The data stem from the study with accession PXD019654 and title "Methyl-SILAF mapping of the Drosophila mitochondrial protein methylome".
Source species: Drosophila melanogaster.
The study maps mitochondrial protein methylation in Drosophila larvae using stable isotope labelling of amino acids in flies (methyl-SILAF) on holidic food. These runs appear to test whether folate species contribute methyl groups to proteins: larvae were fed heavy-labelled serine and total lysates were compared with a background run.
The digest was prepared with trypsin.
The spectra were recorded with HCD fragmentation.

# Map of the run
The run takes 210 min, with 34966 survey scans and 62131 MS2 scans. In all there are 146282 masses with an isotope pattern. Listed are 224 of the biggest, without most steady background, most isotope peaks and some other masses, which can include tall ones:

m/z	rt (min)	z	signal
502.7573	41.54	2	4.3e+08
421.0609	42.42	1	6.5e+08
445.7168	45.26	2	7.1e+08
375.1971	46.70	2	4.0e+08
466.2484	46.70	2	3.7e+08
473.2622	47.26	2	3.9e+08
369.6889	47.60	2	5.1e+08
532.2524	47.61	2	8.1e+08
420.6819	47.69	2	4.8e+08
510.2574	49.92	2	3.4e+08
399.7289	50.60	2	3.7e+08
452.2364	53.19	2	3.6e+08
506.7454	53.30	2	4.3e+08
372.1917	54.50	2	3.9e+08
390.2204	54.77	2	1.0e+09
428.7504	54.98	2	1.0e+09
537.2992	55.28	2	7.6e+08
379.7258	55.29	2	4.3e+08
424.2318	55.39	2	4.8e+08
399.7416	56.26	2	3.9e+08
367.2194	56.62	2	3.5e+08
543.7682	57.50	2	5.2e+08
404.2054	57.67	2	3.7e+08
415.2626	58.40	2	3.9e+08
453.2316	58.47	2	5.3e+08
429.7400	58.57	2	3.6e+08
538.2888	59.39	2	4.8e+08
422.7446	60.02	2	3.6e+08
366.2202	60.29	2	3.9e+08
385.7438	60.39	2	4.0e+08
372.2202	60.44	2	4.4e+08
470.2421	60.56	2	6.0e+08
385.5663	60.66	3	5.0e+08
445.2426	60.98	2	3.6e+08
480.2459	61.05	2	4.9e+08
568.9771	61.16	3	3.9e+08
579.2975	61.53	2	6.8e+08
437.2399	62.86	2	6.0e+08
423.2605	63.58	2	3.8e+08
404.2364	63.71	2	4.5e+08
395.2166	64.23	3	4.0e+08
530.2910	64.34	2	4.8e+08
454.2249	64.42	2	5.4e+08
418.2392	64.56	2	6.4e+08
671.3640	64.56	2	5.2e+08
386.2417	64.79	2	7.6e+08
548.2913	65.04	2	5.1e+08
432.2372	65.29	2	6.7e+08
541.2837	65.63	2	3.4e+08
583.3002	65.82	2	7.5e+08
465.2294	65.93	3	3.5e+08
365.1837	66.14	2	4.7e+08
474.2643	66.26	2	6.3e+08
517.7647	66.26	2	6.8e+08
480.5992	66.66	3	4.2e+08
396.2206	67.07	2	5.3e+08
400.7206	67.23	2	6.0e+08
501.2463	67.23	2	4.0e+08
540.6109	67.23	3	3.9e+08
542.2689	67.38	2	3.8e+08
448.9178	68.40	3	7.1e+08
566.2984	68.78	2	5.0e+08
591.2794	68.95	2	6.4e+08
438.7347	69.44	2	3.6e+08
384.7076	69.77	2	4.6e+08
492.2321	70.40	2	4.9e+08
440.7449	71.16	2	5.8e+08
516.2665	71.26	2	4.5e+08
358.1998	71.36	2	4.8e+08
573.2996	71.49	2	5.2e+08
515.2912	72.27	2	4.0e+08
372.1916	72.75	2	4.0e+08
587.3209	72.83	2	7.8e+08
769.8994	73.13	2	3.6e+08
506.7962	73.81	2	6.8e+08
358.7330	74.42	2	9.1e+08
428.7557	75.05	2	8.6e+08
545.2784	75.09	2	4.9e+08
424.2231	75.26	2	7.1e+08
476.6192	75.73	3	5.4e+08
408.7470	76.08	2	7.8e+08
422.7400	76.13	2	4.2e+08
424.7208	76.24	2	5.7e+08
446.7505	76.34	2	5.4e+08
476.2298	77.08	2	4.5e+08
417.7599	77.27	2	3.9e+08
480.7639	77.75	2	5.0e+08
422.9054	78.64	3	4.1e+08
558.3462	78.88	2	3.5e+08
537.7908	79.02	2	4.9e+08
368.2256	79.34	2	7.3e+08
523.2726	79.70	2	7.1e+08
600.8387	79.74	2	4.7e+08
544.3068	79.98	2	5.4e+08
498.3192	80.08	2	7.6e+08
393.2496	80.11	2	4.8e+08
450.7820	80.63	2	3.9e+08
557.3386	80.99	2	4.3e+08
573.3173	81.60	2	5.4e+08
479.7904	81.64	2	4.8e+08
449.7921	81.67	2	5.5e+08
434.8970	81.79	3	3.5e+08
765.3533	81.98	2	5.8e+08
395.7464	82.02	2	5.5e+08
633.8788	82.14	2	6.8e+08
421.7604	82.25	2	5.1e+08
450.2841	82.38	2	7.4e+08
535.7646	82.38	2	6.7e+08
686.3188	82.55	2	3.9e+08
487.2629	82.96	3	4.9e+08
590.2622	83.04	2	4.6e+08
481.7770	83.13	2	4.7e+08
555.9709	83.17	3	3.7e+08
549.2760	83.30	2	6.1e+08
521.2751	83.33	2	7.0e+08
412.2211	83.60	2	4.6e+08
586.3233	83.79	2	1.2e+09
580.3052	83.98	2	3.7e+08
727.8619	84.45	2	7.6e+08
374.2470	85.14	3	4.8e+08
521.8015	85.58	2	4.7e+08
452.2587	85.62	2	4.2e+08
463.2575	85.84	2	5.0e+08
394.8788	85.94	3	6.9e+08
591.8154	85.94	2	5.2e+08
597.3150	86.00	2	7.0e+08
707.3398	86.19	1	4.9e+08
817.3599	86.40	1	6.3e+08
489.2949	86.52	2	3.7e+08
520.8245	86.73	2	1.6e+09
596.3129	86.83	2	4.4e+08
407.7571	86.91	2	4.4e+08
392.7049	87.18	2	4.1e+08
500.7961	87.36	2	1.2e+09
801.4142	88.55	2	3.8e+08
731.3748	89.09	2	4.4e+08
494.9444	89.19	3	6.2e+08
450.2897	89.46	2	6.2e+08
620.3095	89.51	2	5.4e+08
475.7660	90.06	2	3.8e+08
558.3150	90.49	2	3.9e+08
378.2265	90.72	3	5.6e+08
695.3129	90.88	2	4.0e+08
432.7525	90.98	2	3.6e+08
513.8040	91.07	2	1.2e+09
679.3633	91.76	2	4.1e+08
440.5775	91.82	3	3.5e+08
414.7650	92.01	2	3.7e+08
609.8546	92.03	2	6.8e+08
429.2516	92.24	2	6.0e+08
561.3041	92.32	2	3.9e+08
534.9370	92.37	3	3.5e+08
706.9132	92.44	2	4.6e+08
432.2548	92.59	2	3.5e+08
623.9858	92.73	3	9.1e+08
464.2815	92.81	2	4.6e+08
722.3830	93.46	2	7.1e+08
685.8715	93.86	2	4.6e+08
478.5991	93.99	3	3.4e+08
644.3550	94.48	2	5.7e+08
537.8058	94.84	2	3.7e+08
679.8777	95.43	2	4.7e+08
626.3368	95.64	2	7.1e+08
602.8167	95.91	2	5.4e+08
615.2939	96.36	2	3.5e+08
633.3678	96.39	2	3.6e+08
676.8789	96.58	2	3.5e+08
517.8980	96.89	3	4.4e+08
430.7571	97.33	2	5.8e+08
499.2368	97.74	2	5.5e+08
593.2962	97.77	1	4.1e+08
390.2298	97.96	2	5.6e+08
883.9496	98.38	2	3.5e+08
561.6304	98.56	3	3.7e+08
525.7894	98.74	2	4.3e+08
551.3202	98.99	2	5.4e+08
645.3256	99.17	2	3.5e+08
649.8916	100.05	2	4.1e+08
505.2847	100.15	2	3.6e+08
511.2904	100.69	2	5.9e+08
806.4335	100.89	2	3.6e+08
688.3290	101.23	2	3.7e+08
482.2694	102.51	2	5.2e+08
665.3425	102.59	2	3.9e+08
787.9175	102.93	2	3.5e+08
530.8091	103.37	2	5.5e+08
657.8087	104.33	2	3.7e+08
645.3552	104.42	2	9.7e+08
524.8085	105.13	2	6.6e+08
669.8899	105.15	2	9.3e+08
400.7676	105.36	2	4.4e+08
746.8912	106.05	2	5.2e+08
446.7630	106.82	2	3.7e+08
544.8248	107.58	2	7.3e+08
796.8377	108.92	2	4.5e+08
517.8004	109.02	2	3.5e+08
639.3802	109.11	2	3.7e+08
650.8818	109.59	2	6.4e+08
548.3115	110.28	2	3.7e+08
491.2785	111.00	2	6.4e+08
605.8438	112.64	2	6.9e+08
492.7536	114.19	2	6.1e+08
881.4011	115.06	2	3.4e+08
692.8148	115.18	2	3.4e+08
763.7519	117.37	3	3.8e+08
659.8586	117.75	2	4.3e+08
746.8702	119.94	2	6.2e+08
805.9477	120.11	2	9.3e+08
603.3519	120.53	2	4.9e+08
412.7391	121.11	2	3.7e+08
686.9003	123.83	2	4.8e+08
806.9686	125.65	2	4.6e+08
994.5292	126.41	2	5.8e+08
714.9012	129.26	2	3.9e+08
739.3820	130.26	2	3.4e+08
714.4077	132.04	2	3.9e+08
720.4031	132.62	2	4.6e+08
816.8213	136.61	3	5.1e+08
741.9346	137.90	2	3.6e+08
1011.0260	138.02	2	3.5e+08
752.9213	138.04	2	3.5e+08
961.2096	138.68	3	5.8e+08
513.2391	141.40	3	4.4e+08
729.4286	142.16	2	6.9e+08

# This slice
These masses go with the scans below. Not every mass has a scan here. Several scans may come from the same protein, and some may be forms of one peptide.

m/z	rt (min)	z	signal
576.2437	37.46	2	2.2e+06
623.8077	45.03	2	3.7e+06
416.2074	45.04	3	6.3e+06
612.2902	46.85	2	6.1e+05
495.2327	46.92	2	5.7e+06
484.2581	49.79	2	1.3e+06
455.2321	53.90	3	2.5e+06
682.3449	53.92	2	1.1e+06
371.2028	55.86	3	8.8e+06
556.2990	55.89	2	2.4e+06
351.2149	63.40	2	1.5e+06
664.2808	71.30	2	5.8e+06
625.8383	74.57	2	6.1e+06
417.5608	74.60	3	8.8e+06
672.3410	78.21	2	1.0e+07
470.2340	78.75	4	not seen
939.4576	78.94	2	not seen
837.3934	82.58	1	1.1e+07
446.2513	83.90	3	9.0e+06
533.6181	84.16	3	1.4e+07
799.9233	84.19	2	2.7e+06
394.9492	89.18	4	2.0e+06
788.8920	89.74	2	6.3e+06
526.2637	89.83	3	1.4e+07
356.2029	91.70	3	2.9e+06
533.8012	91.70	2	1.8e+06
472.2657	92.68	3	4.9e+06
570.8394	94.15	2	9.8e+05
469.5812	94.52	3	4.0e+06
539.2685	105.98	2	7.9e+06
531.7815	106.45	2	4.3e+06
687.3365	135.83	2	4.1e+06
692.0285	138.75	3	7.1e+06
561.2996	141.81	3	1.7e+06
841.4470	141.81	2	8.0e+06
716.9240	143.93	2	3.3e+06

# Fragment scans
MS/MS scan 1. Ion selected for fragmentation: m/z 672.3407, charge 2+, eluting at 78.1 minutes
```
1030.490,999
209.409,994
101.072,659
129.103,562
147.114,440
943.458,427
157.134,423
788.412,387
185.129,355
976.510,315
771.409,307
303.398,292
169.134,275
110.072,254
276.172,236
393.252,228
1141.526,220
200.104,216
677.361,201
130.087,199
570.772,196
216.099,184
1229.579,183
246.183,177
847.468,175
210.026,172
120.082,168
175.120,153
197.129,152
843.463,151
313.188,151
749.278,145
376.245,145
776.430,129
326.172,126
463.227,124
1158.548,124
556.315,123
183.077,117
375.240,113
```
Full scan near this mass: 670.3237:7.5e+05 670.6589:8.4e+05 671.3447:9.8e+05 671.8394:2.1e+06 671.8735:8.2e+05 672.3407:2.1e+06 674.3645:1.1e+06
ID: IAQSGDTNYFVK as its M+1 isotope
Probability correct: 99%
Protein: LD23856p (FBgn 33734, Q7K4T8)
Fragment annotation:
* 101.072 = immonium Q
* 120.082 = immonium F
* 129.103 = y1-H2O
* 130.087 = y1-NH3
* 147.114 = y1
* 157.134 = a2
* 185.129 = b2
* 200.104 = int(AQ)
* 216.099 = int(QS)
* 246.183 = y2
* 313.188 = b3
* 375.240 = y3-H2O
* 393.252 = y3
* 463.227 = y8-H2O^2+
* 556.315 = y4
* 570.772 = y10-H2O^2+
* 771.409 = y6
* 943.458 = y8
* 1030.490 = y9
* 1141.526 = y10-NH3
* 1158.548 = y10
* 1229.579 = y11

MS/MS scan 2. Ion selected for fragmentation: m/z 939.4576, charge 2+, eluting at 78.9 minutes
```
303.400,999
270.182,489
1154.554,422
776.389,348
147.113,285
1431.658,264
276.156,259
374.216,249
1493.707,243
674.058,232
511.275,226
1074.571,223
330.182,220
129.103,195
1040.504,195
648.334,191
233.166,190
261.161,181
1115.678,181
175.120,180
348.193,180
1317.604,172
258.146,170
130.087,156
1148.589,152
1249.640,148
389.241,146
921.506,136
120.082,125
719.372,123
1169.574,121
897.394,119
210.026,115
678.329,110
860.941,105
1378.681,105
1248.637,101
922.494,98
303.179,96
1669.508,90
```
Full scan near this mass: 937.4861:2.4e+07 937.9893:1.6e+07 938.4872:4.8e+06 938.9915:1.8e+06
ID: IFSVNYNTYGAHHAGAR
Probability correct: 99%
Protein: Small ribosomal subunit protein mS25 (mRpS25, Q9VY28)
Fragment annotation:
* 120.082 = immonium F
* 175.120 = y1
* 233.166 = a2
* 261.161 = b2
* 303.179 = y3
* 330.182 = b3-H2O
* 348.193 = b3
* 374.216 = y4
* 511.275 = y5
* 648.334 = y6
* 719.372 = y7
* 776.389 = y8
* 1040.504 = y10
* 1154.554 = y11
* 1317.604 = y12
* 1431.658 = y13

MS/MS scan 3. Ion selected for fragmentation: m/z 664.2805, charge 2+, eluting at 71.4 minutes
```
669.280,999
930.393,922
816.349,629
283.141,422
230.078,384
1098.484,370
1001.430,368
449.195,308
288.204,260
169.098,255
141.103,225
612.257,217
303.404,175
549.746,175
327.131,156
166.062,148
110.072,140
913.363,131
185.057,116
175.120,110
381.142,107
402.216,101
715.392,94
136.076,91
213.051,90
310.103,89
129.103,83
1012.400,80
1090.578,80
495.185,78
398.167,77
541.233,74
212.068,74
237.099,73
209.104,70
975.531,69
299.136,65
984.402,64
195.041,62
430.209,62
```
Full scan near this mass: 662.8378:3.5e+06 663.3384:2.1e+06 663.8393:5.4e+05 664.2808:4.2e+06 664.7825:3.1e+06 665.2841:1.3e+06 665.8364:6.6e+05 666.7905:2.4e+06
ID: DNPANFGYGC[Carbamidomethyl]GR
Probability correct: 99%
Protein: Small ribosomal subunit protein mS25 (mRpS25, Q9VY28)
Fragment annotation:
* 136.076 = immonium Y
* 141.103 = int(PA-CO)
* 169.098 = int(PA)
* 175.120 = y1
* 212.068 = b2-H2O
* 213.051 = b2-NH3
* 230.078 = b2
* 283.141 = int(NPA)
* 299.136 = a3
* 310.103 = b3-NH3
* 327.131 = b3
* 381.142 = b4-NH3
* 398.167 = b4
* 430.209 = int(PANF)
* 449.195 = y4
* 495.185 = b5-NH3
* 541.233 = y10-NH3^2+
* 549.746 = y10^2+
* 612.257 = y5
* 669.280 = y6
* 816.349 = y7
* 913.363 = y8-NH3
* 930.393 = y8
* 984.402 = y9-NH3
* 1001.430 = y9
* 1098.484 = y10

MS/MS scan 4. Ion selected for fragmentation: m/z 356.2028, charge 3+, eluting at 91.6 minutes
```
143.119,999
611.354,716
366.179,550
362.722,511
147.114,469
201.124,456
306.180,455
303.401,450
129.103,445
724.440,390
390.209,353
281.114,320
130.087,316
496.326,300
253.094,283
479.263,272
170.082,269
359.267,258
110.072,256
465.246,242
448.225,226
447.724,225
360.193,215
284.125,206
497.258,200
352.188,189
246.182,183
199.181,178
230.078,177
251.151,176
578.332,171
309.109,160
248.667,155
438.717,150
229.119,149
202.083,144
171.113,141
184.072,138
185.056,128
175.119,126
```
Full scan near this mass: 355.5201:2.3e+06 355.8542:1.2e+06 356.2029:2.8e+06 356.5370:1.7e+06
ID: NDIIDHLVK
Probability correct: 99%
Protein: Small ribosomal subunit protein mS25 (mRpS25, Q9VY28)
Fragment annotation:
* 110.072 = immonium H
* 129.103 = y1-H2O
* 130.087 = y1-NH3
* 147.114 = y1
* 202.083 = a2
* 230.078 = b2
* 246.182 = y2
* 248.667 = y4^2+
* 306.180 = y5^2+
* 359.267 = y3
* 362.722 = y6^2+
* 366.179 = int(IDH)
* 465.246 = int(DHLV)
* 479.263 = int(IIDH)
* 496.326 = y4
* 611.354 = y5
* 724.440 = y6

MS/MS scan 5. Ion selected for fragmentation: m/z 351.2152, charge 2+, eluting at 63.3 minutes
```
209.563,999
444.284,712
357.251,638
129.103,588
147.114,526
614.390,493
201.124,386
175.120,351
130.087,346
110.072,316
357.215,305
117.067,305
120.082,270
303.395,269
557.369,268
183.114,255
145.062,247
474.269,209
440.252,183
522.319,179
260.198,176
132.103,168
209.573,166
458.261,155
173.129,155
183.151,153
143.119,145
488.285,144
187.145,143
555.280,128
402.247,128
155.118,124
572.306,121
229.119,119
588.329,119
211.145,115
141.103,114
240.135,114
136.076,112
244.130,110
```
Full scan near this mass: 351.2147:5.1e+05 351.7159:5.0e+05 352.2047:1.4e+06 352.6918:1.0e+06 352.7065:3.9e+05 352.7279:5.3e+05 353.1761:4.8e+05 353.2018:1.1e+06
ID: SGLSPLK
Probability correct: 99%
Protein: LD23856p (FBgn 33734, Q7K4T8)
Fragment annotation:
* 117.067 = a2
* 129.103 = y1-H2O
* 130.087 = y1-NH3
* 145.062 = b2
* 147.114 = y1
* 240.135 = b3-H2O
* 260.198 = y2
* 357.251 = y3
* 444.284 = y4
* 557.369 = y5
* 614.390 = y6

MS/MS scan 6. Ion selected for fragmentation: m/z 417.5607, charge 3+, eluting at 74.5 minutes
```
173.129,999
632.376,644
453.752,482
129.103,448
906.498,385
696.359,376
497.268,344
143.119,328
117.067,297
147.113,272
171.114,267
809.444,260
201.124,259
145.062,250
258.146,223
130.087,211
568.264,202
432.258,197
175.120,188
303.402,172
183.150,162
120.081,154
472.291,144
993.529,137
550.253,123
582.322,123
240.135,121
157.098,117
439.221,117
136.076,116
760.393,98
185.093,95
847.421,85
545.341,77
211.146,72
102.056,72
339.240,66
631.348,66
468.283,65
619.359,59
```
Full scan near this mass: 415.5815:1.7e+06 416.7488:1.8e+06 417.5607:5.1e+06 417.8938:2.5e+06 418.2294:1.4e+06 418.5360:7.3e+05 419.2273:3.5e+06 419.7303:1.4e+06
Compared with scan 5, this peptide measures about 549.24 Da heavier. Recurring here: scan 5's b2 and y1. Shifted by that mass: that scan's y2 to 809.444 (y6 here), y3 to 906.498 (y7 here), y4 to 993.529 (y8 here).
ID: SGLSPLKEYEK
Probability correct: 99%
Protein: LD23856p (FBgn 33734, Q7K4T8)
Fragment annotation:
* 102.056 = immonium E
* 117.067 = a2
* 129.103 = y1-H2O
* 130.087 = y1-NH3
* 136.076 = immonium Y
* 143.119 = int(GL-CO)
* 145.062 = b2
* 147.113 = y1
* 157.098 = int(SP-CO)
* 171.114 = int(GL)
* 173.129 = int(LS-CO)
* 183.150 = int(PL-CO)
* 185.093 = int(SP)
* 201.124 = int(LS)
* 211.146 = int(PL)
* 240.135 = b3-H2O
* 258.146 = b3
* 339.240 = int(PLK)
* 439.221 = y3
* 453.752 = y7^2+
* 468.283 = int(PLKE)
* 497.268 = y8^2+
* 550.253 = y4-H2O
* 568.264 = y4
* 582.322 = y10^2+
* 631.348 = int(PLKEY)
* 696.359 = y5
* 760.393 = int(PLKEYE)
* 809.444 = y6
* 906.498 = y7
* 993.529 = y8

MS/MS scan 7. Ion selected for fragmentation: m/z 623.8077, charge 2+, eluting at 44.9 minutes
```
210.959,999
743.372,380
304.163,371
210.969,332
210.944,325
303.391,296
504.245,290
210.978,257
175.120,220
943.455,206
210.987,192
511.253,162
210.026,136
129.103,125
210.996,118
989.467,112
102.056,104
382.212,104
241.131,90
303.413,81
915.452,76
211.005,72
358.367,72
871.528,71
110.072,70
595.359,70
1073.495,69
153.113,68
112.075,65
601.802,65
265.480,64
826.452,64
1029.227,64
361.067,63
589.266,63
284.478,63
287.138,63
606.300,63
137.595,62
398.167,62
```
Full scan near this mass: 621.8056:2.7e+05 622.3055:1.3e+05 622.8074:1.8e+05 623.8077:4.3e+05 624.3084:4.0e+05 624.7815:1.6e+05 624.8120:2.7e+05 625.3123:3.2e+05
ID: TREQLDAEER
Probability correct: 90%
Protein: Small ribosomal subunit protein mS25 (mRpS25, Q9VY28)
Fragment annotation:
* 102.056 = immonium E
* 175.120 = y1
* 241.131 = b2-NH3
* 287.138 = y2-NH3
* 304.163 = y2
* 504.245 = y4
* 743.372 = b6
* 943.455 = b8
* 989.467 = y8

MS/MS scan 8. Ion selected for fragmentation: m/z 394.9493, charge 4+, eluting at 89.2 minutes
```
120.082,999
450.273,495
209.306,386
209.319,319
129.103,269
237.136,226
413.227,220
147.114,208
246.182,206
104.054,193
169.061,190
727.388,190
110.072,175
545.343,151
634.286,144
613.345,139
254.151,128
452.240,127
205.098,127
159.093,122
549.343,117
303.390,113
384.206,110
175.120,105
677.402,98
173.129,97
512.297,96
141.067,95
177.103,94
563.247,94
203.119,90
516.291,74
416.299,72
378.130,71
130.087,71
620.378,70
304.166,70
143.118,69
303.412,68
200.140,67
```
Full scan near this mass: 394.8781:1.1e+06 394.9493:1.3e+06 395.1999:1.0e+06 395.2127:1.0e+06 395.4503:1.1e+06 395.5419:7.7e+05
ID: VHFTSFMNTVHTR
Probability correct: 99%
Protein: LD23856p (FBgn 33734, Q7K4T8)
Fragment annotation:
* 104.054 = immonium M
* 110.072 = immonium H
* 120.082 = immonium F
* 175.120 = y1
* 237.136 = b2
* 384.206 = b3
* 413.227 = y3
* 512.297 = y4
* 613.345 = y5
* 727.388 = y6

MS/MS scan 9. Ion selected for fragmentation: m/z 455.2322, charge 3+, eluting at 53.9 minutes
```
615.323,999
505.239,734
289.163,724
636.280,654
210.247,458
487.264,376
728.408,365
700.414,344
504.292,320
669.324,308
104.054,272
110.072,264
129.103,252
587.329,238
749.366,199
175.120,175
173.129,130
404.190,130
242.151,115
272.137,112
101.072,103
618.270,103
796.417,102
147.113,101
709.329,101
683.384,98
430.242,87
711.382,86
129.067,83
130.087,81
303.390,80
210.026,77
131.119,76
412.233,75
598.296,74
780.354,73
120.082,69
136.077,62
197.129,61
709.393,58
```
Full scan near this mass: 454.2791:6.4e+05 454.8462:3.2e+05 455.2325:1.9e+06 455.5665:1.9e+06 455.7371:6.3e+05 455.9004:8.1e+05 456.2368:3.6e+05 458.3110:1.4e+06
ID: RVSSGQLMTDNR
Probability correct: 99%
Protein: LD23856p (FBgn 33734, Q7K4T8)
Fragment annotation:
* 101.072 = immonium Q
* 104.054 = immonium M
* 175.120 = y1
* 242.151 = int(QL)
* 272.137 = y2-NH3
* 289.163 = y2
* 404.190 = y3
* 412.233 = b4-H2O
* 430.242 = b4
* 487.264 = b5
* 505.239 = y4
* 587.329 = a6
* 598.296 = b6-NH3
* 615.323 = b6
* 618.270 = y5-H2O
* 636.280 = y5
* 700.414 = a7
* 711.382 = b7-NH3
* 728.408 = b7
* 749.366 = y6

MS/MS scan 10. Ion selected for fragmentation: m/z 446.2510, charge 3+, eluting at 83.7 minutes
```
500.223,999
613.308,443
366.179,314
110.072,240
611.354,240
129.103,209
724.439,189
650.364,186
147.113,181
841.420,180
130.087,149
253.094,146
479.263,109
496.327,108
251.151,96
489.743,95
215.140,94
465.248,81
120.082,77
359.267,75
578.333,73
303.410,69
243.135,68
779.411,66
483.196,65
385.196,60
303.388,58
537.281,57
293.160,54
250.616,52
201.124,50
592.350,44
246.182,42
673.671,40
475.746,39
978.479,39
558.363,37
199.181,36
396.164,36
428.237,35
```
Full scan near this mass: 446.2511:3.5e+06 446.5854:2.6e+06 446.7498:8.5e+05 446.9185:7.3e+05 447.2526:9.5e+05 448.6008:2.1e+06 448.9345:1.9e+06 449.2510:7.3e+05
Relative to scan 4, the neutral mass is about 270.14 Da heavier. Shared peaks include scan 4's y1, y2, y3, y4, y5 and y6. Moved by the same mass: that scan's b2 to 500.223 (b4 here).
ID: NRNDIIDHLVK
Probability correct: 99%
Protein: Small ribosomal subunit protein mS25 (mRpS25, Q9VY28)
Fragment annotation:
* 110.072 = immonium H
* 129.103 = y1-H2O
* 130.087 = y1-NH3
* 147.113 = y1
* 246.182 = y2
* 250.616 = b4^2+
* 251.151 = int(HL)
* 253.094 = int(DH)
* 359.267 = y3
* 366.179 = int(IDH)
* 385.196 = b3
* 465.248 = int(DHLV)
* 479.263 = int(IIDH)
* 483.196 = b4-NH3
* 489.743 = b8^2+
* 496.327 = y4
* 500.223 = b4
* 537.281 = b9-H2O^2+
* 611.354 = y5
* 613.308 = b5
* 724.439 = y6
* 841.420 = b7
* 978.479 = b8

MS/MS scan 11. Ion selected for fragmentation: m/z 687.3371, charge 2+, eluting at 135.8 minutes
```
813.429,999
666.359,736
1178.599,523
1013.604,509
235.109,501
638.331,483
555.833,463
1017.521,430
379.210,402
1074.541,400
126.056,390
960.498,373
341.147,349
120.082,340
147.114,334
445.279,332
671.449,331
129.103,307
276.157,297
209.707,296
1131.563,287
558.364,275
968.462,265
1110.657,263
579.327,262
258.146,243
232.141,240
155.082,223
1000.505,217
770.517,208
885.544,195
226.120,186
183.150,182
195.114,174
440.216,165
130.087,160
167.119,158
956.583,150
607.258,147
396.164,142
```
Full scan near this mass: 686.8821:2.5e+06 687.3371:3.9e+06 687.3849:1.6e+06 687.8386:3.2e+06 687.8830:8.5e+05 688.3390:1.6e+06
ID: AGGGGGGFFSSIFGR
Probability correct: 99%
Protein: LD23856p (FBgn 33734, Q7K4T8)
Fragment annotation:
* 120.082 = immonium F
* 232.141 = y2
* 379.210 = y3
* 396.164 = b7-H2O
* 579.327 = y5
* 666.359 = y6
* 813.429 = y7
* 960.498 = y8
* 1017.521 = y9
* 1074.541 = y10
* 1131.563 = y11
Further peaks fit a co-eluting peptide: DFPGADVILGQLK (2+), giving y1 147.114, y4 445.279, y5 558.364, y6 671.449, y7 770.517, y8 885.544, y9 956.583, y10 1013.604, y11 1110.657

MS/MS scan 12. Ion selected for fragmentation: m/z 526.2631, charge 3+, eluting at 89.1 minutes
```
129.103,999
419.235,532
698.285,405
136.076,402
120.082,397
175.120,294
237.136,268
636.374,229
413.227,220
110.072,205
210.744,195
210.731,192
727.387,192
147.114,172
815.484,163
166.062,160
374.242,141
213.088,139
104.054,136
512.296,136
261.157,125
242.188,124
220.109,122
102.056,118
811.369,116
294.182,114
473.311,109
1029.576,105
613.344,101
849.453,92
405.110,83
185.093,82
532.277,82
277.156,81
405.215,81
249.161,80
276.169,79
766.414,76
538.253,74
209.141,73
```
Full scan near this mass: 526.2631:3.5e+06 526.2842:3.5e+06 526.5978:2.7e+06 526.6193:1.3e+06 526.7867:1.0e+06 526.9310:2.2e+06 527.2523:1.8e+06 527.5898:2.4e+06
The same neutral mass as scan 8, at another charge and at about the same time. Shared peaks include scan 8's b2, y1, y3, y4, y5 and y6.
ID: VHFTSFMNTVHTR
Probability correct: 99%
Protein: LD23856p (FBgn 33734, Q7K4T8)
Fragment annotation:
* 104.054 = immonium M
* 110.072 = immonium H
* 120.082 = immonium F
* 175.120 = y1
* 209.141 = a2
* 237.136 = b2
* 276.169 = y2
* 413.227 = y3
* 512.296 = y4
* 538.253 = y9-NH3^2+
* 613.344 = y5
* 727.387 = y6

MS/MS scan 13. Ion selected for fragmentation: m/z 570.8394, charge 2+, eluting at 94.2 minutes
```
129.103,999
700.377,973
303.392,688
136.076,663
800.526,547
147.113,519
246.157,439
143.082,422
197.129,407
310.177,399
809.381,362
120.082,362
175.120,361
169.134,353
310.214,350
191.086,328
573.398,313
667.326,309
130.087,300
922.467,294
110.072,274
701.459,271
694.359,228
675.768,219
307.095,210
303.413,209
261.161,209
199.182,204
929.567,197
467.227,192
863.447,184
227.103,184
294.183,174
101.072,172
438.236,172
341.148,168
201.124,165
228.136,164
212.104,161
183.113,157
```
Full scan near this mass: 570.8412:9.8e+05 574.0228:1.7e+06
ID: NPEVQVLTLK
Probability correct: 99%
Protein: Small ribosomal subunit protein mS25 (mRpS25, Q9VY28)
Fragment annotation:
* 101.072 = immonium Q
* 129.103 = y1-H2O
* 130.087 = y1-NH3
* 147.113 = y1
* 212.104 = b2
* 341.148 = b3
* 573.398 = y5
* 701.459 = y6
* 800.526 = y7
* 929.567 = y8
Further peaks fit a co-eluting peptide: SMLDNIYER (2+), giving y1 175.120, y3 467.227, y5 694.359, y6 809.381, y7 922.467

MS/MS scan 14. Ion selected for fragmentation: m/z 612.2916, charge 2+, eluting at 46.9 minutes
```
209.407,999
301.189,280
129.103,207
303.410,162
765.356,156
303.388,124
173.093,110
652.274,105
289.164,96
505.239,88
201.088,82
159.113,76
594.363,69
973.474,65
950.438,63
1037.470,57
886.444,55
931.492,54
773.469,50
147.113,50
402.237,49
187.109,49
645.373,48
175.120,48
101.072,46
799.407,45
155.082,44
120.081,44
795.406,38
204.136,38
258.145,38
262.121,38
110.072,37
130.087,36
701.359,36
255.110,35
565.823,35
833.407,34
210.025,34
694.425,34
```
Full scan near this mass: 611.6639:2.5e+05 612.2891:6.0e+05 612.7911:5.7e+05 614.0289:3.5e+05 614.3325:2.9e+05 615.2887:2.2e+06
Against scan 9, the neutral mass is about 140.11 Da lighter. The peaks in common include scan 9's y1, y2 and y4.
ID: VSSGQLM[Oxidation]TDNR
Probability correct: 99%
Protein: LD23856p (FBgn 33734, Q7K4T8)
Fragment annotation:
* 101.072 = immonium Q
* 159.113 = a2
* 175.120 = y1
* 187.109 = b2
* 289.164 = y2
* 505.239 = y4
* 652.274 = y5
* 701.359 = y6-CH4SO
* 765.356 = y6
* 886.444 = y8-CH4SO
* 950.438 = y8
* 973.474 = y9-CH4SO
* 1037.470 = y9

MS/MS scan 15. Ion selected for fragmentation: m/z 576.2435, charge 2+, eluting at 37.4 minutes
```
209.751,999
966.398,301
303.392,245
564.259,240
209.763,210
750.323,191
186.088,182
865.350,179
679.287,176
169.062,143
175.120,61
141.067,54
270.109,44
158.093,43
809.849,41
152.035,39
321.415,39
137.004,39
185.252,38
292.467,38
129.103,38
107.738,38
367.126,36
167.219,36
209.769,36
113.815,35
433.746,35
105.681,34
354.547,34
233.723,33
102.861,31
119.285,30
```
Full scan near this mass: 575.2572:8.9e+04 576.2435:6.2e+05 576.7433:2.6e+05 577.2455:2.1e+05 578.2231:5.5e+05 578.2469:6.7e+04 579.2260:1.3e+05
ID: GQTDADGSMNR
Probability correct: 99%
Protein: LD23856p (FBgn 33734, Q7K4T8)
Fragment annotation:
* 158.093 = a2
* 169.062 = b2-NH3
* 175.120 = y1
* 186.088 = b2
* 270.109 = b3-NH3
* 564.259 = y5
* 679.287 = y6
* 750.323 = y7
* 865.350 = y8
* 966.398 = y9

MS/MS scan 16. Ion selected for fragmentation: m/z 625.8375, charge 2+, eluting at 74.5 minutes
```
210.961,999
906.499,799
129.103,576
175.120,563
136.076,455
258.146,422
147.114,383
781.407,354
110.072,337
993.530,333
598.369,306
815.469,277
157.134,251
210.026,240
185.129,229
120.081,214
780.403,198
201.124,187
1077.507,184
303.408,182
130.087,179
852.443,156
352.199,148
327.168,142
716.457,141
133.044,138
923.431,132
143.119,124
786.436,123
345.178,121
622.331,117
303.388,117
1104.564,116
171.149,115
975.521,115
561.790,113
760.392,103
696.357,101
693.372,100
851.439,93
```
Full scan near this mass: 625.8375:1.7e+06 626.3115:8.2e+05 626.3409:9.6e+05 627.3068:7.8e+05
Same neutral mass as scan 6, at another charge and at about the same time. The peaks in common include scan 6's b3, y1, y5, y7 and y8.
ID: SGLSPLKEYEK
Probability correct: 99%
Protein: LD23856p (FBgn 33734, Q7K4T8)
Fragment annotation:
* 129.103 = y1-H2O
* 130.087 = y1-NH3
* 136.076 = immonium Y
* 147.114 = y1
* 258.146 = b3
* 327.168 = b4-H2O
* 345.178 = b4
* 696.357 = y5
* 760.392 = int(PLKEYE)
* 906.499 = y7
* 975.521 = b9
* 993.530 = y8
* 1104.564 = b10

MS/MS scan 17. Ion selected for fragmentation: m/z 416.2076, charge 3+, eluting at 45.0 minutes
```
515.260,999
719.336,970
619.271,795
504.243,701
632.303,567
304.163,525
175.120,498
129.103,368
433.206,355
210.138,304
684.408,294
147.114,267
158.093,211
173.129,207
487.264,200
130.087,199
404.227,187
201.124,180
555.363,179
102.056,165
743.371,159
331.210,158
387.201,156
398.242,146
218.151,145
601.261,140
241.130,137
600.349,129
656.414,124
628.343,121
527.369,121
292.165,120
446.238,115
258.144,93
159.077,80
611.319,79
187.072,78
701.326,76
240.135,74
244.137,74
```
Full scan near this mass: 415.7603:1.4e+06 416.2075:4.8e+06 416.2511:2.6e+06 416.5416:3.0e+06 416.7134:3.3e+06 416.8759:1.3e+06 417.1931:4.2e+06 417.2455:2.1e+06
Same neutral mass as scan 7, at another charge and at about the same time. The peaks in common include that scan's b6, y1, y2 and y4.
ID: TREQLDAEER
Probability correct: 99%
Protein: Small ribosomal subunit protein mS25 (mRpS25, Q9VY28)
Fragment annotation:
* 102.056 = immonium E
* 158.093 = y1-NH3
* 159.077 = int(DA-CO)
* 175.120 = y1
* 187.072 = int(DA)
* 241.130 = b2-NH3
* 304.163 = y2
* 387.201 = b3
* 433.206 = y3
* 487.264 = a4
* 504.243 = y4
* 515.260 = b4
* 600.349 = a5
* 601.261 = y5-H2O
* 611.319 = b5-NH3
* 619.271 = y5
* 628.343 = b5
* 743.371 = b6
Further peaks fit a co-eluting peptide: ISGEDVGR (2+), giving b2 201.124, b3 258.144, y3 331.210, y4 446.238, y6 632.303, y7 719.336

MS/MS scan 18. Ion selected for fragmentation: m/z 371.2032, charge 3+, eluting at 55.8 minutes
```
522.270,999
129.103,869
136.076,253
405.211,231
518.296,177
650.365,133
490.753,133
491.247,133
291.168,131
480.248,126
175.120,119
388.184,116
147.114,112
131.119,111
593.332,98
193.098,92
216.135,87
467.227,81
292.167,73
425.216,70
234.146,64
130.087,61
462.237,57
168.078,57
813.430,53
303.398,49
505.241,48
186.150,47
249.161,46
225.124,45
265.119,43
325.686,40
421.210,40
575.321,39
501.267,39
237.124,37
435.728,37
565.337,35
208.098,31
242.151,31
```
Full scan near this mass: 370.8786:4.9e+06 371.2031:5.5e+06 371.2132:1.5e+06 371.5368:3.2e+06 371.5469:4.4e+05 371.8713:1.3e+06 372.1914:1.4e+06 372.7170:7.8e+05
ID: IQGYKPSYR
Probability correct: 99%
Protein: LD23856p (FBgn 33734, Q7K4T8)
Fragment annotation:
* 136.076 = immonium Y
* 175.120 = y1
* 225.124 = b2-NH3
* 242.151 = b2
* 292.167 = int(YK)
* 325.686 = y5^2+
* 425.216 = y3
* 435.728 = y7^2+
* 462.237 = b4
* 490.753 = y8-H2O^2+
* 491.247 = y8-NH3^2+
* 505.241 = y4-NH3
* 522.270 = y4
* 650.365 = y5
* 813.430 = y6
Further peaks fit a co-eluting peptide: SKTYILNGSK (3+), giving y1 147.114, b2 216.135, y2 234.146, y3 291.168, y4 405.211, b4 480.248, y5 518.296, b5 593.332

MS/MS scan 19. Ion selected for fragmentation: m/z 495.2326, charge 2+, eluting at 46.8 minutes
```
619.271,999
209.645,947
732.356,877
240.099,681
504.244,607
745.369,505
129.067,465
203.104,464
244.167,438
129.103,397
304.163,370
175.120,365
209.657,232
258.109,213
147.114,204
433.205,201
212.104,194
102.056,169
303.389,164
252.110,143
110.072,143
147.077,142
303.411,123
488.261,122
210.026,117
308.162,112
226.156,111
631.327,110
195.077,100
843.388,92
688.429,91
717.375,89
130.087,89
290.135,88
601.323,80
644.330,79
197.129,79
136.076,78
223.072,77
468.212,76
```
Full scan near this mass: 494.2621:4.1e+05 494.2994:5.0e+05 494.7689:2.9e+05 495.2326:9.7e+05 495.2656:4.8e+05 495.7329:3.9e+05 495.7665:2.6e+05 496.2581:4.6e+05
Compared with scan 7, this peptide measures about 257.15 Da lighter. The peaks in common include scan 7's y1, y2 and y4.
ID: EQLDAEER
Probability correct: 99%
Protein: Small ribosomal subunit protein mS25 (mRpS25, Q9VY28)
Fragment annotation:
* 102.056 = a1
* 175.120 = y1
* 240.099 = b2-H2O
* 258.109 = b2
* 304.163 = y2
* 433.205 = y3
* 468.212 = b4-H2O
* 504.244 = y4
* 619.271 = y5
* 732.356 = y6
* 843.388 = y7-NH3

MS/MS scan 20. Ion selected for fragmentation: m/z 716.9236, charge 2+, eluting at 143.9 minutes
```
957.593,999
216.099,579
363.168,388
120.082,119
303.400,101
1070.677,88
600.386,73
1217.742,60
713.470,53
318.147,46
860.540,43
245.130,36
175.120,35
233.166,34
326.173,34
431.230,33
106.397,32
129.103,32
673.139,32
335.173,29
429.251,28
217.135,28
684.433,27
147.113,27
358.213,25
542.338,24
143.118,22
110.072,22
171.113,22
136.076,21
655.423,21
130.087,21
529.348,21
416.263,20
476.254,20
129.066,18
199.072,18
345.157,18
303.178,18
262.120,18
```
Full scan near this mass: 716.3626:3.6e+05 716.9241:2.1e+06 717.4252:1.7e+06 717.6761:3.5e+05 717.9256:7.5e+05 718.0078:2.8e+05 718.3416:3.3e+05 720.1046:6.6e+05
ID: TNFLPFIALLQR
Probability correct: 99%
Protein: LD23856p (FBgn 33734, Q7K4T8)
Fragment annotation:
* 120.082 = immonium F
* 175.120 = y1
* 199.072 = b2-NH3
* 216.099 = b2
* 217.135 = int(PF-CO)
* 245.130 = int(PF)
* 262.120 = int(NF)
* 303.178 = y2
* 335.173 = a3
* 345.157 = b3-H2O
* 358.213 = int(FLP)
* 363.168 = b3
* 416.263 = y3
* 429.251 = int(PFIA)
* 476.254 = b4
* 529.348 = y4
* 542.338 = int(PFIAL)
* 600.386 = y5
* 655.423 = int(PFIALL)
* 713.470 = y6
* 860.540 = y7
* 957.593 = y8
* 1070.677 = y9
* 1217.742 = y10

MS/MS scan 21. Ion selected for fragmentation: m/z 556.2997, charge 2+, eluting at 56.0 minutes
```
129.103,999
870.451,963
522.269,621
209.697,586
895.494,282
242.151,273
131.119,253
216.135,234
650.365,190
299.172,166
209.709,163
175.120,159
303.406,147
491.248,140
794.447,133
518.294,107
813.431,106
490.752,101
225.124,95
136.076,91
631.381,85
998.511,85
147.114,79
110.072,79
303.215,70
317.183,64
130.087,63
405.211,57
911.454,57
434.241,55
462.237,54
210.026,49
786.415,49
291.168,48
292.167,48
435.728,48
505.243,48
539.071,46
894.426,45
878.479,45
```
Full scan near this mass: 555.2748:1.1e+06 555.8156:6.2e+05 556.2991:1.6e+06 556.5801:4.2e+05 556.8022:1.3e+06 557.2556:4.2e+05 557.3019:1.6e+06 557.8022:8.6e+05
Same neutral mass as scan 18, in a different charge state and at about the same time. The peaks in common include that scan's b2, b4, y1, y4, y5, y6 and y7^2+.
ID: IQGYKPSYR
Probability correct: 99%
Protein: LD23856p (FBgn 33734, Q7K4T8)
Fragment annotation:
* 136.076 = immonium Y
* 175.120 = y1
* 225.124 = b2-NH3
* 242.151 = b2
* 292.167 = int(YK)
* 299.172 = b3
* 434.241 = a4
* 435.728 = y7^2+
* 462.237 = b4
* 490.752 = y8-H2O^2+
* 491.248 = y8-NH3^2+
* 505.243 = y4-NH3
* 522.269 = y4
* 650.365 = y5
* 813.431 = y6
* 870.451 = y7
* 998.511 = y8

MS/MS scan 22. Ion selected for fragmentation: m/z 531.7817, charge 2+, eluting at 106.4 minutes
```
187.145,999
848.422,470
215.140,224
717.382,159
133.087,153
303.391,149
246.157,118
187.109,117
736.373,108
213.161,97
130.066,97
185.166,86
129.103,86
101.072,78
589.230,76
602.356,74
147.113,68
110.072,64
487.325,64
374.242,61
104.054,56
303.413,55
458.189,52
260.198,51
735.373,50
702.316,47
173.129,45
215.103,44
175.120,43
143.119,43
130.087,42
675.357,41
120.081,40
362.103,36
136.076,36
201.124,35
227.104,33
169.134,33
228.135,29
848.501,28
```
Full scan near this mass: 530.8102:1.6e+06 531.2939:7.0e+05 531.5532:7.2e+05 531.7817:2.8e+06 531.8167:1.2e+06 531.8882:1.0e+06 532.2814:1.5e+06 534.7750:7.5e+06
ID: TLMDDLNIK
Probability correct: 99%
Protein: LD23856p (FBgn 33734, Q7K4T8)
Fragment annotation:
* 104.054 = immonium M
* 129.103 = y1-H2O
* 130.087 = y1-NH3
* 147.113 = y1
* 187.145 = a2
* 215.140 = b2
* 228.135 = int(LN)
* 260.198 = y2
* 362.103 = int(MDD)
* 374.242 = y3
* 458.189 = int(DDLN)
* 487.325 = y4
* 602.356 = y5
* 717.382 = y6
* 848.422 = y7

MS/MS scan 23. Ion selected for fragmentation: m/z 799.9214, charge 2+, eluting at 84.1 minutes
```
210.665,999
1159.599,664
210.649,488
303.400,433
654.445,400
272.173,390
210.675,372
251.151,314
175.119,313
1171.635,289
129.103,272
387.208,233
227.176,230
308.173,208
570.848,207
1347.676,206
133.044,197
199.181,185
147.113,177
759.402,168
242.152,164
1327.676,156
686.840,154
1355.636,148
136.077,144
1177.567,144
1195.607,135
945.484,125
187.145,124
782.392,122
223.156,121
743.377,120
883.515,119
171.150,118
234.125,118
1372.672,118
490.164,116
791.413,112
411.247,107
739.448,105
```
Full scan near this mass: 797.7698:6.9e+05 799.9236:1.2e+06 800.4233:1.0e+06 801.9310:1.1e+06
ID: ILC[Carbamidomethyl]AEENDIIRPR
Probability correct: 99%
Protein: LD23856p (FBgn 33734, Q7K4T8)
Fragment annotation:
* 133.044 = immonium C(cam)
* 175.119 = y1
* 199.181 = a2
* 227.176 = b2
* 272.173 = y2
* 387.208 = b3
* 411.247 = y3-NH3
* 490.164 = int(C[Carbamidomethyl]AEE)
* 654.445 = y5
* 686.840 = y11^2+
* 743.377 = y12^2+
* 791.413 = prec-NH3^2+
* 883.515 = y7
* 1195.607 = y10-NH3
* 1327.676 = b11
* 1355.636 = y11-NH3
* 1372.672 = y11

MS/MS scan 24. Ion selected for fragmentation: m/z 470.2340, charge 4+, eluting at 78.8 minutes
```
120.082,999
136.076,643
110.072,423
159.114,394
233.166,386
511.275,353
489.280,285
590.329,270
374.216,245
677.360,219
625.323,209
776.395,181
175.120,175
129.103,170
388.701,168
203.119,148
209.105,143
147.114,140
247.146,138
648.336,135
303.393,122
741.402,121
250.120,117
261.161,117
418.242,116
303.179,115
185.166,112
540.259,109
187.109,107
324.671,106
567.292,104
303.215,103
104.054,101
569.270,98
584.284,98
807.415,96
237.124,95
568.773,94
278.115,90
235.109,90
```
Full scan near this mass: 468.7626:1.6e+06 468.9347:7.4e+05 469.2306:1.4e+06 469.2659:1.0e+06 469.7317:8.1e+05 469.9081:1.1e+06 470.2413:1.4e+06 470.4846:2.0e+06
The same neutral mass as scan 2, in a different charge state and at about the same time. Recurring here: that scan's b2, y1, y3, y4, y5, y6 and y8.
ID: IFSVNYNTYGAHHAGAR
Probability correct: 90%
Protein: Small ribosomal subunit protein mS25 (mRpS25, Q9VY28)
Fragment annotation:
* 110.072 = immonium H
* 120.082 = immonium F
* 136.076 = immonium Y
* 159.114 = int(SV-CO)
* 175.120 = y1
* 187.109 = int(SV)
* 209.105 = int(AH)
* 233.166 = a2
* 235.109 = int(FS)
* 250.120 = int(NY-CO)
* 261.161 = b2
* 278.115 = int(NY)
* 303.179 = y3
* 324.671 = y6^2+
* 374.216 = y4
* 388.701 = y8^2+
* 511.275 = y5
* 568.773 = y11-H2O^2+
* 569.270 = y11-NH3^2+
* 648.336 = y6
* 776.395 = y8

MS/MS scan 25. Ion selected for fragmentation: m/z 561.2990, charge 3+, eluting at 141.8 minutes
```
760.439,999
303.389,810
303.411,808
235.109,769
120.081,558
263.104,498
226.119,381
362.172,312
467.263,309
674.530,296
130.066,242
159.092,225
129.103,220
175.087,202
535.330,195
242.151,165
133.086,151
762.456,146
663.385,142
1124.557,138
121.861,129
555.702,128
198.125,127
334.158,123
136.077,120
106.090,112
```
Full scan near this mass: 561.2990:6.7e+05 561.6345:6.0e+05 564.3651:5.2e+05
ID: DFVFWNIPQIQFK
Probability correct: 90%
Protein: Small ribosomal subunit protein mS25 (mRpS25, Q9VY28)
Fragment annotation:
* 120.081 = immonium F
* 129.103 = y1-H2O
* 159.092 = immonium W
* 198.125 = int(PQ-CO)
* 226.119 = int(PQ)
* 235.109 = a2
* 242.151 = int(QI)
* 263.104 = b2
* 334.158 = int(FW)
* 362.172 = b3
* 467.263 = int(PQIQ)
* 535.330 = y4
* 663.385 = y5
* 760.439 = y6

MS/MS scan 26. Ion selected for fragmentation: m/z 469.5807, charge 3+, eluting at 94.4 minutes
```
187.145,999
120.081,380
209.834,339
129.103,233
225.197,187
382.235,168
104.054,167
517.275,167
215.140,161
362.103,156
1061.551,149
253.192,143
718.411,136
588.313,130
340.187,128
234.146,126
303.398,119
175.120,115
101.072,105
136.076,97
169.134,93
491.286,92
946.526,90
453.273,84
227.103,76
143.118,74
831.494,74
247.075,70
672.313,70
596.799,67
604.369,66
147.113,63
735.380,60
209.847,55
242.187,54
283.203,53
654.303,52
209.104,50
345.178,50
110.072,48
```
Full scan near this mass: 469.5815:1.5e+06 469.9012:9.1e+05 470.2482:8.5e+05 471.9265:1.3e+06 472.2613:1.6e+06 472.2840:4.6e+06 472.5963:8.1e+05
Relative to scan 22, this peptide measures about 344.17 Da heavier. Recurring here: scan 22's b2 and y1. Moved by the same mass: scan 22's y2 to 604.369 (y5 here), y3 to 718.411 (y6 here), y4 to 831.494 (y7 here), y5 to 946.526 (y8 here), y6 to 1061.551 (y9 here).
ID: TLMDDLNIKESK
Probability correct: 99%
Protein: LD23856p (FBgn 33734, Q7K4T8)
Fragment annotation:
* 104.054 = immonium M
* 129.103 = y1-H2O
* 147.113 = y1
* 187.145 = a2
* 215.140 = b2
* 234.146 = y2
* 242.187 = int(IK)
* 247.075 = int(MD)
* 345.178 = y3-H2O
* 362.103 = int(MDD)
* 491.286 = y4
* 596.799 = y10^2+
* 604.369 = y5
* 718.411 = y6
* 831.494 = y7
* 946.526 = y8
* 1061.551 = y9

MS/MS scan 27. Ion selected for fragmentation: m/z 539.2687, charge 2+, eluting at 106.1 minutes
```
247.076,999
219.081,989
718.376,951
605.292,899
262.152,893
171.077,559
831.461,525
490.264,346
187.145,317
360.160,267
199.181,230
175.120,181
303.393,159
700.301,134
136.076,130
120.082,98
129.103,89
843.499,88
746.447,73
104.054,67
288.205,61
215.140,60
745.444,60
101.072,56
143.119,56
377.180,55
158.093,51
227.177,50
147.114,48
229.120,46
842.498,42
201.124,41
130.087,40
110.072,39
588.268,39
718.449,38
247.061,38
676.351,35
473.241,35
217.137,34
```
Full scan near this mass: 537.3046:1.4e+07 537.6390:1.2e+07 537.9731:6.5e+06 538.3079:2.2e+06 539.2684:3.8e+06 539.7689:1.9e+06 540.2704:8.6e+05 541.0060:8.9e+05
ID: DMLIDLDSR
Probability correct: 99%
Protein: Small ribosomal subunit protein mS25 (mRpS25, Q9VY28)
Fragment annotation:
* 104.054 = immonium M
* 158.093 = y1-NH3
* 175.120 = y1
* 199.181 = int(LI-CO)
* 201.124 = int(ID-CO)
* 219.081 = a2
* 227.177 = int(LI)
* 229.120 = int(ID)
* 247.076 = b2
* 262.152 = y2
* 360.160 = b3
* 377.180 = y3
* 473.241 = b4
* 490.264 = y4
* 588.268 = b5
* 605.292 = y5
* 718.376 = y6
* 831.461 = y7

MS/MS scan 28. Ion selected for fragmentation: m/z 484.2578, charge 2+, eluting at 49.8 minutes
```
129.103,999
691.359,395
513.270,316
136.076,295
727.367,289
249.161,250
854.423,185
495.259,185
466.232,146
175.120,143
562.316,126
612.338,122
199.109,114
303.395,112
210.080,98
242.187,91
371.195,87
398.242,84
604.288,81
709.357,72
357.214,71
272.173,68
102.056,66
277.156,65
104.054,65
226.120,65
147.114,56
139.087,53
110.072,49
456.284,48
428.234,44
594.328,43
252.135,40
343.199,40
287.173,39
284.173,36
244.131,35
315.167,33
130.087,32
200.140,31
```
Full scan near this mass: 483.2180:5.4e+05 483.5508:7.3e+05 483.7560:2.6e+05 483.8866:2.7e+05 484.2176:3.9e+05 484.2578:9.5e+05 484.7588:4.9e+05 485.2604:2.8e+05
ID: LYEMQKR
Probability correct: 95%
Protein: LD23856p (FBgn 33734, Q7K4T8)
Fragment annotation:
* 102.056 = immonium E
* 104.054 = immonium M
* 136.076 = immonium Y
* 175.120 = y1
* 249.161 = a2
* 277.156 = b2
* 562.316 = y4
* 691.359 = y5
* 854.423 = y6

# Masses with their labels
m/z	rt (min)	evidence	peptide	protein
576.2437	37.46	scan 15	GQTDADGSMNR	LD23856p (Q7K4T8)
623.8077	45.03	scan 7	TREQLDAEER	mRpS25
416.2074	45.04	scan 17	TREQLDAEER	mRpS25
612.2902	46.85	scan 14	VSSGQLM[Oxidation]TDNR	LD23856p (Q7K4T8)
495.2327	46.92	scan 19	EQLDAEER	mRpS25
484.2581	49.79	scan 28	LYEMQKR	LD23856p (Q7K4T8)
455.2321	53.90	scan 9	RVSSGQLMTDNR	LD23856p (Q7K4T8)
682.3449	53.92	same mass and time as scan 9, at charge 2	RVSSGQLMTDNR	LD23856p (Q7K4T8)
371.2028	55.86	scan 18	IQGYKPSYR	LD23856p (Q7K4T8)
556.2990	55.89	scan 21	IQGYKPSYR	LD23856p (Q7K4T8)
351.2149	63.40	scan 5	SGLSPLK	LD23856p (Q7K4T8)
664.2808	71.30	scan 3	DNPANFGYGC[Carbamidomethyl]GR	mRpS25
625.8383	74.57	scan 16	SGLSPLKEYEK	LD23856p (Q7K4T8)
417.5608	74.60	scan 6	SGLSPLKEYEK	LD23856p (Q7K4T8)
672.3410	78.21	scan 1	IAQSGDTNYFVK as its M+1 isotope	LD23856p (Q7K4T8)
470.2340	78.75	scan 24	IFSVNYNTYGAHHAGAR	mRpS25
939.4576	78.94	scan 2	IFSVNYNTYGAHHAGAR	mRpS25
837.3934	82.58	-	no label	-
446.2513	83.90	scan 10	NRNDIIDHLVK	mRpS25
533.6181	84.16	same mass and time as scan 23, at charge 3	ILC[Carbamidomethyl]AEENDIIRPR	LD23856p (Q7K4T8)
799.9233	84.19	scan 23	ILC[Carbamidomethyl]AEENDIIRPR	LD23856p (Q7K4T8)
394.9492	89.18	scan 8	VHFTSFMNTVHTR	LD23856p (Q7K4T8)
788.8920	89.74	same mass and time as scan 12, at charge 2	VHFTSFMNTVHTR	LD23856p (Q7K4T8)
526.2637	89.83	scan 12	VHFTSFMNTVHTR	LD23856p (Q7K4T8)
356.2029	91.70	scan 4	NDIIDHLVK	mRpS25
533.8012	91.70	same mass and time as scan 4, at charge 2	NDIIDHLVK	mRpS25
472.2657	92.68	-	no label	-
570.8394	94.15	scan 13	NPEVQVLTLK	mRpS25
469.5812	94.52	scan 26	TLMDDLNIKESK	LD23856p (Q7K4T8)
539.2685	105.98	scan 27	DMLIDLDSR	mRpS25
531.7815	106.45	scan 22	TLMDDLNIK	LD23856p (Q7K4T8)
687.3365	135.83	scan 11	AGGGGGGFFSSIFGR	LD23856p (Q7K4T8)
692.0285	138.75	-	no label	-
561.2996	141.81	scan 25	DFVFWNIPQIQFK	mRpS25
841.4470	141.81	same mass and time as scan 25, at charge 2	DFVFWNIPQIQFK	mRpS25
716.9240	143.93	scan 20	TNFLPFIALLQR	LD23856p (Q7K4T8)

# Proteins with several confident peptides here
- Scans 1, 5, 6, 8, 9, 11, 12, 14, 15, 16, 18, 20, 21, 22, 23, 26 and 28: 14 peptides of LD23856p (FBgn 33734, Q7K4T8). These scans cover residues 28-50, 65-88, 140-152, 241-252, 267-289, 293-305, 411-422 and 442-448 of its 458 residues.
- Scans 2, 3, 4, 7, 10, 13, 17, 19, 24, 25 and 27: 9 peptides of Small ribosomal subunit protein mS25 (mRpS25, Q9VY28). These scans cover residues 30-69, 86-105, 110-119 and 125-136 of its 167 residues.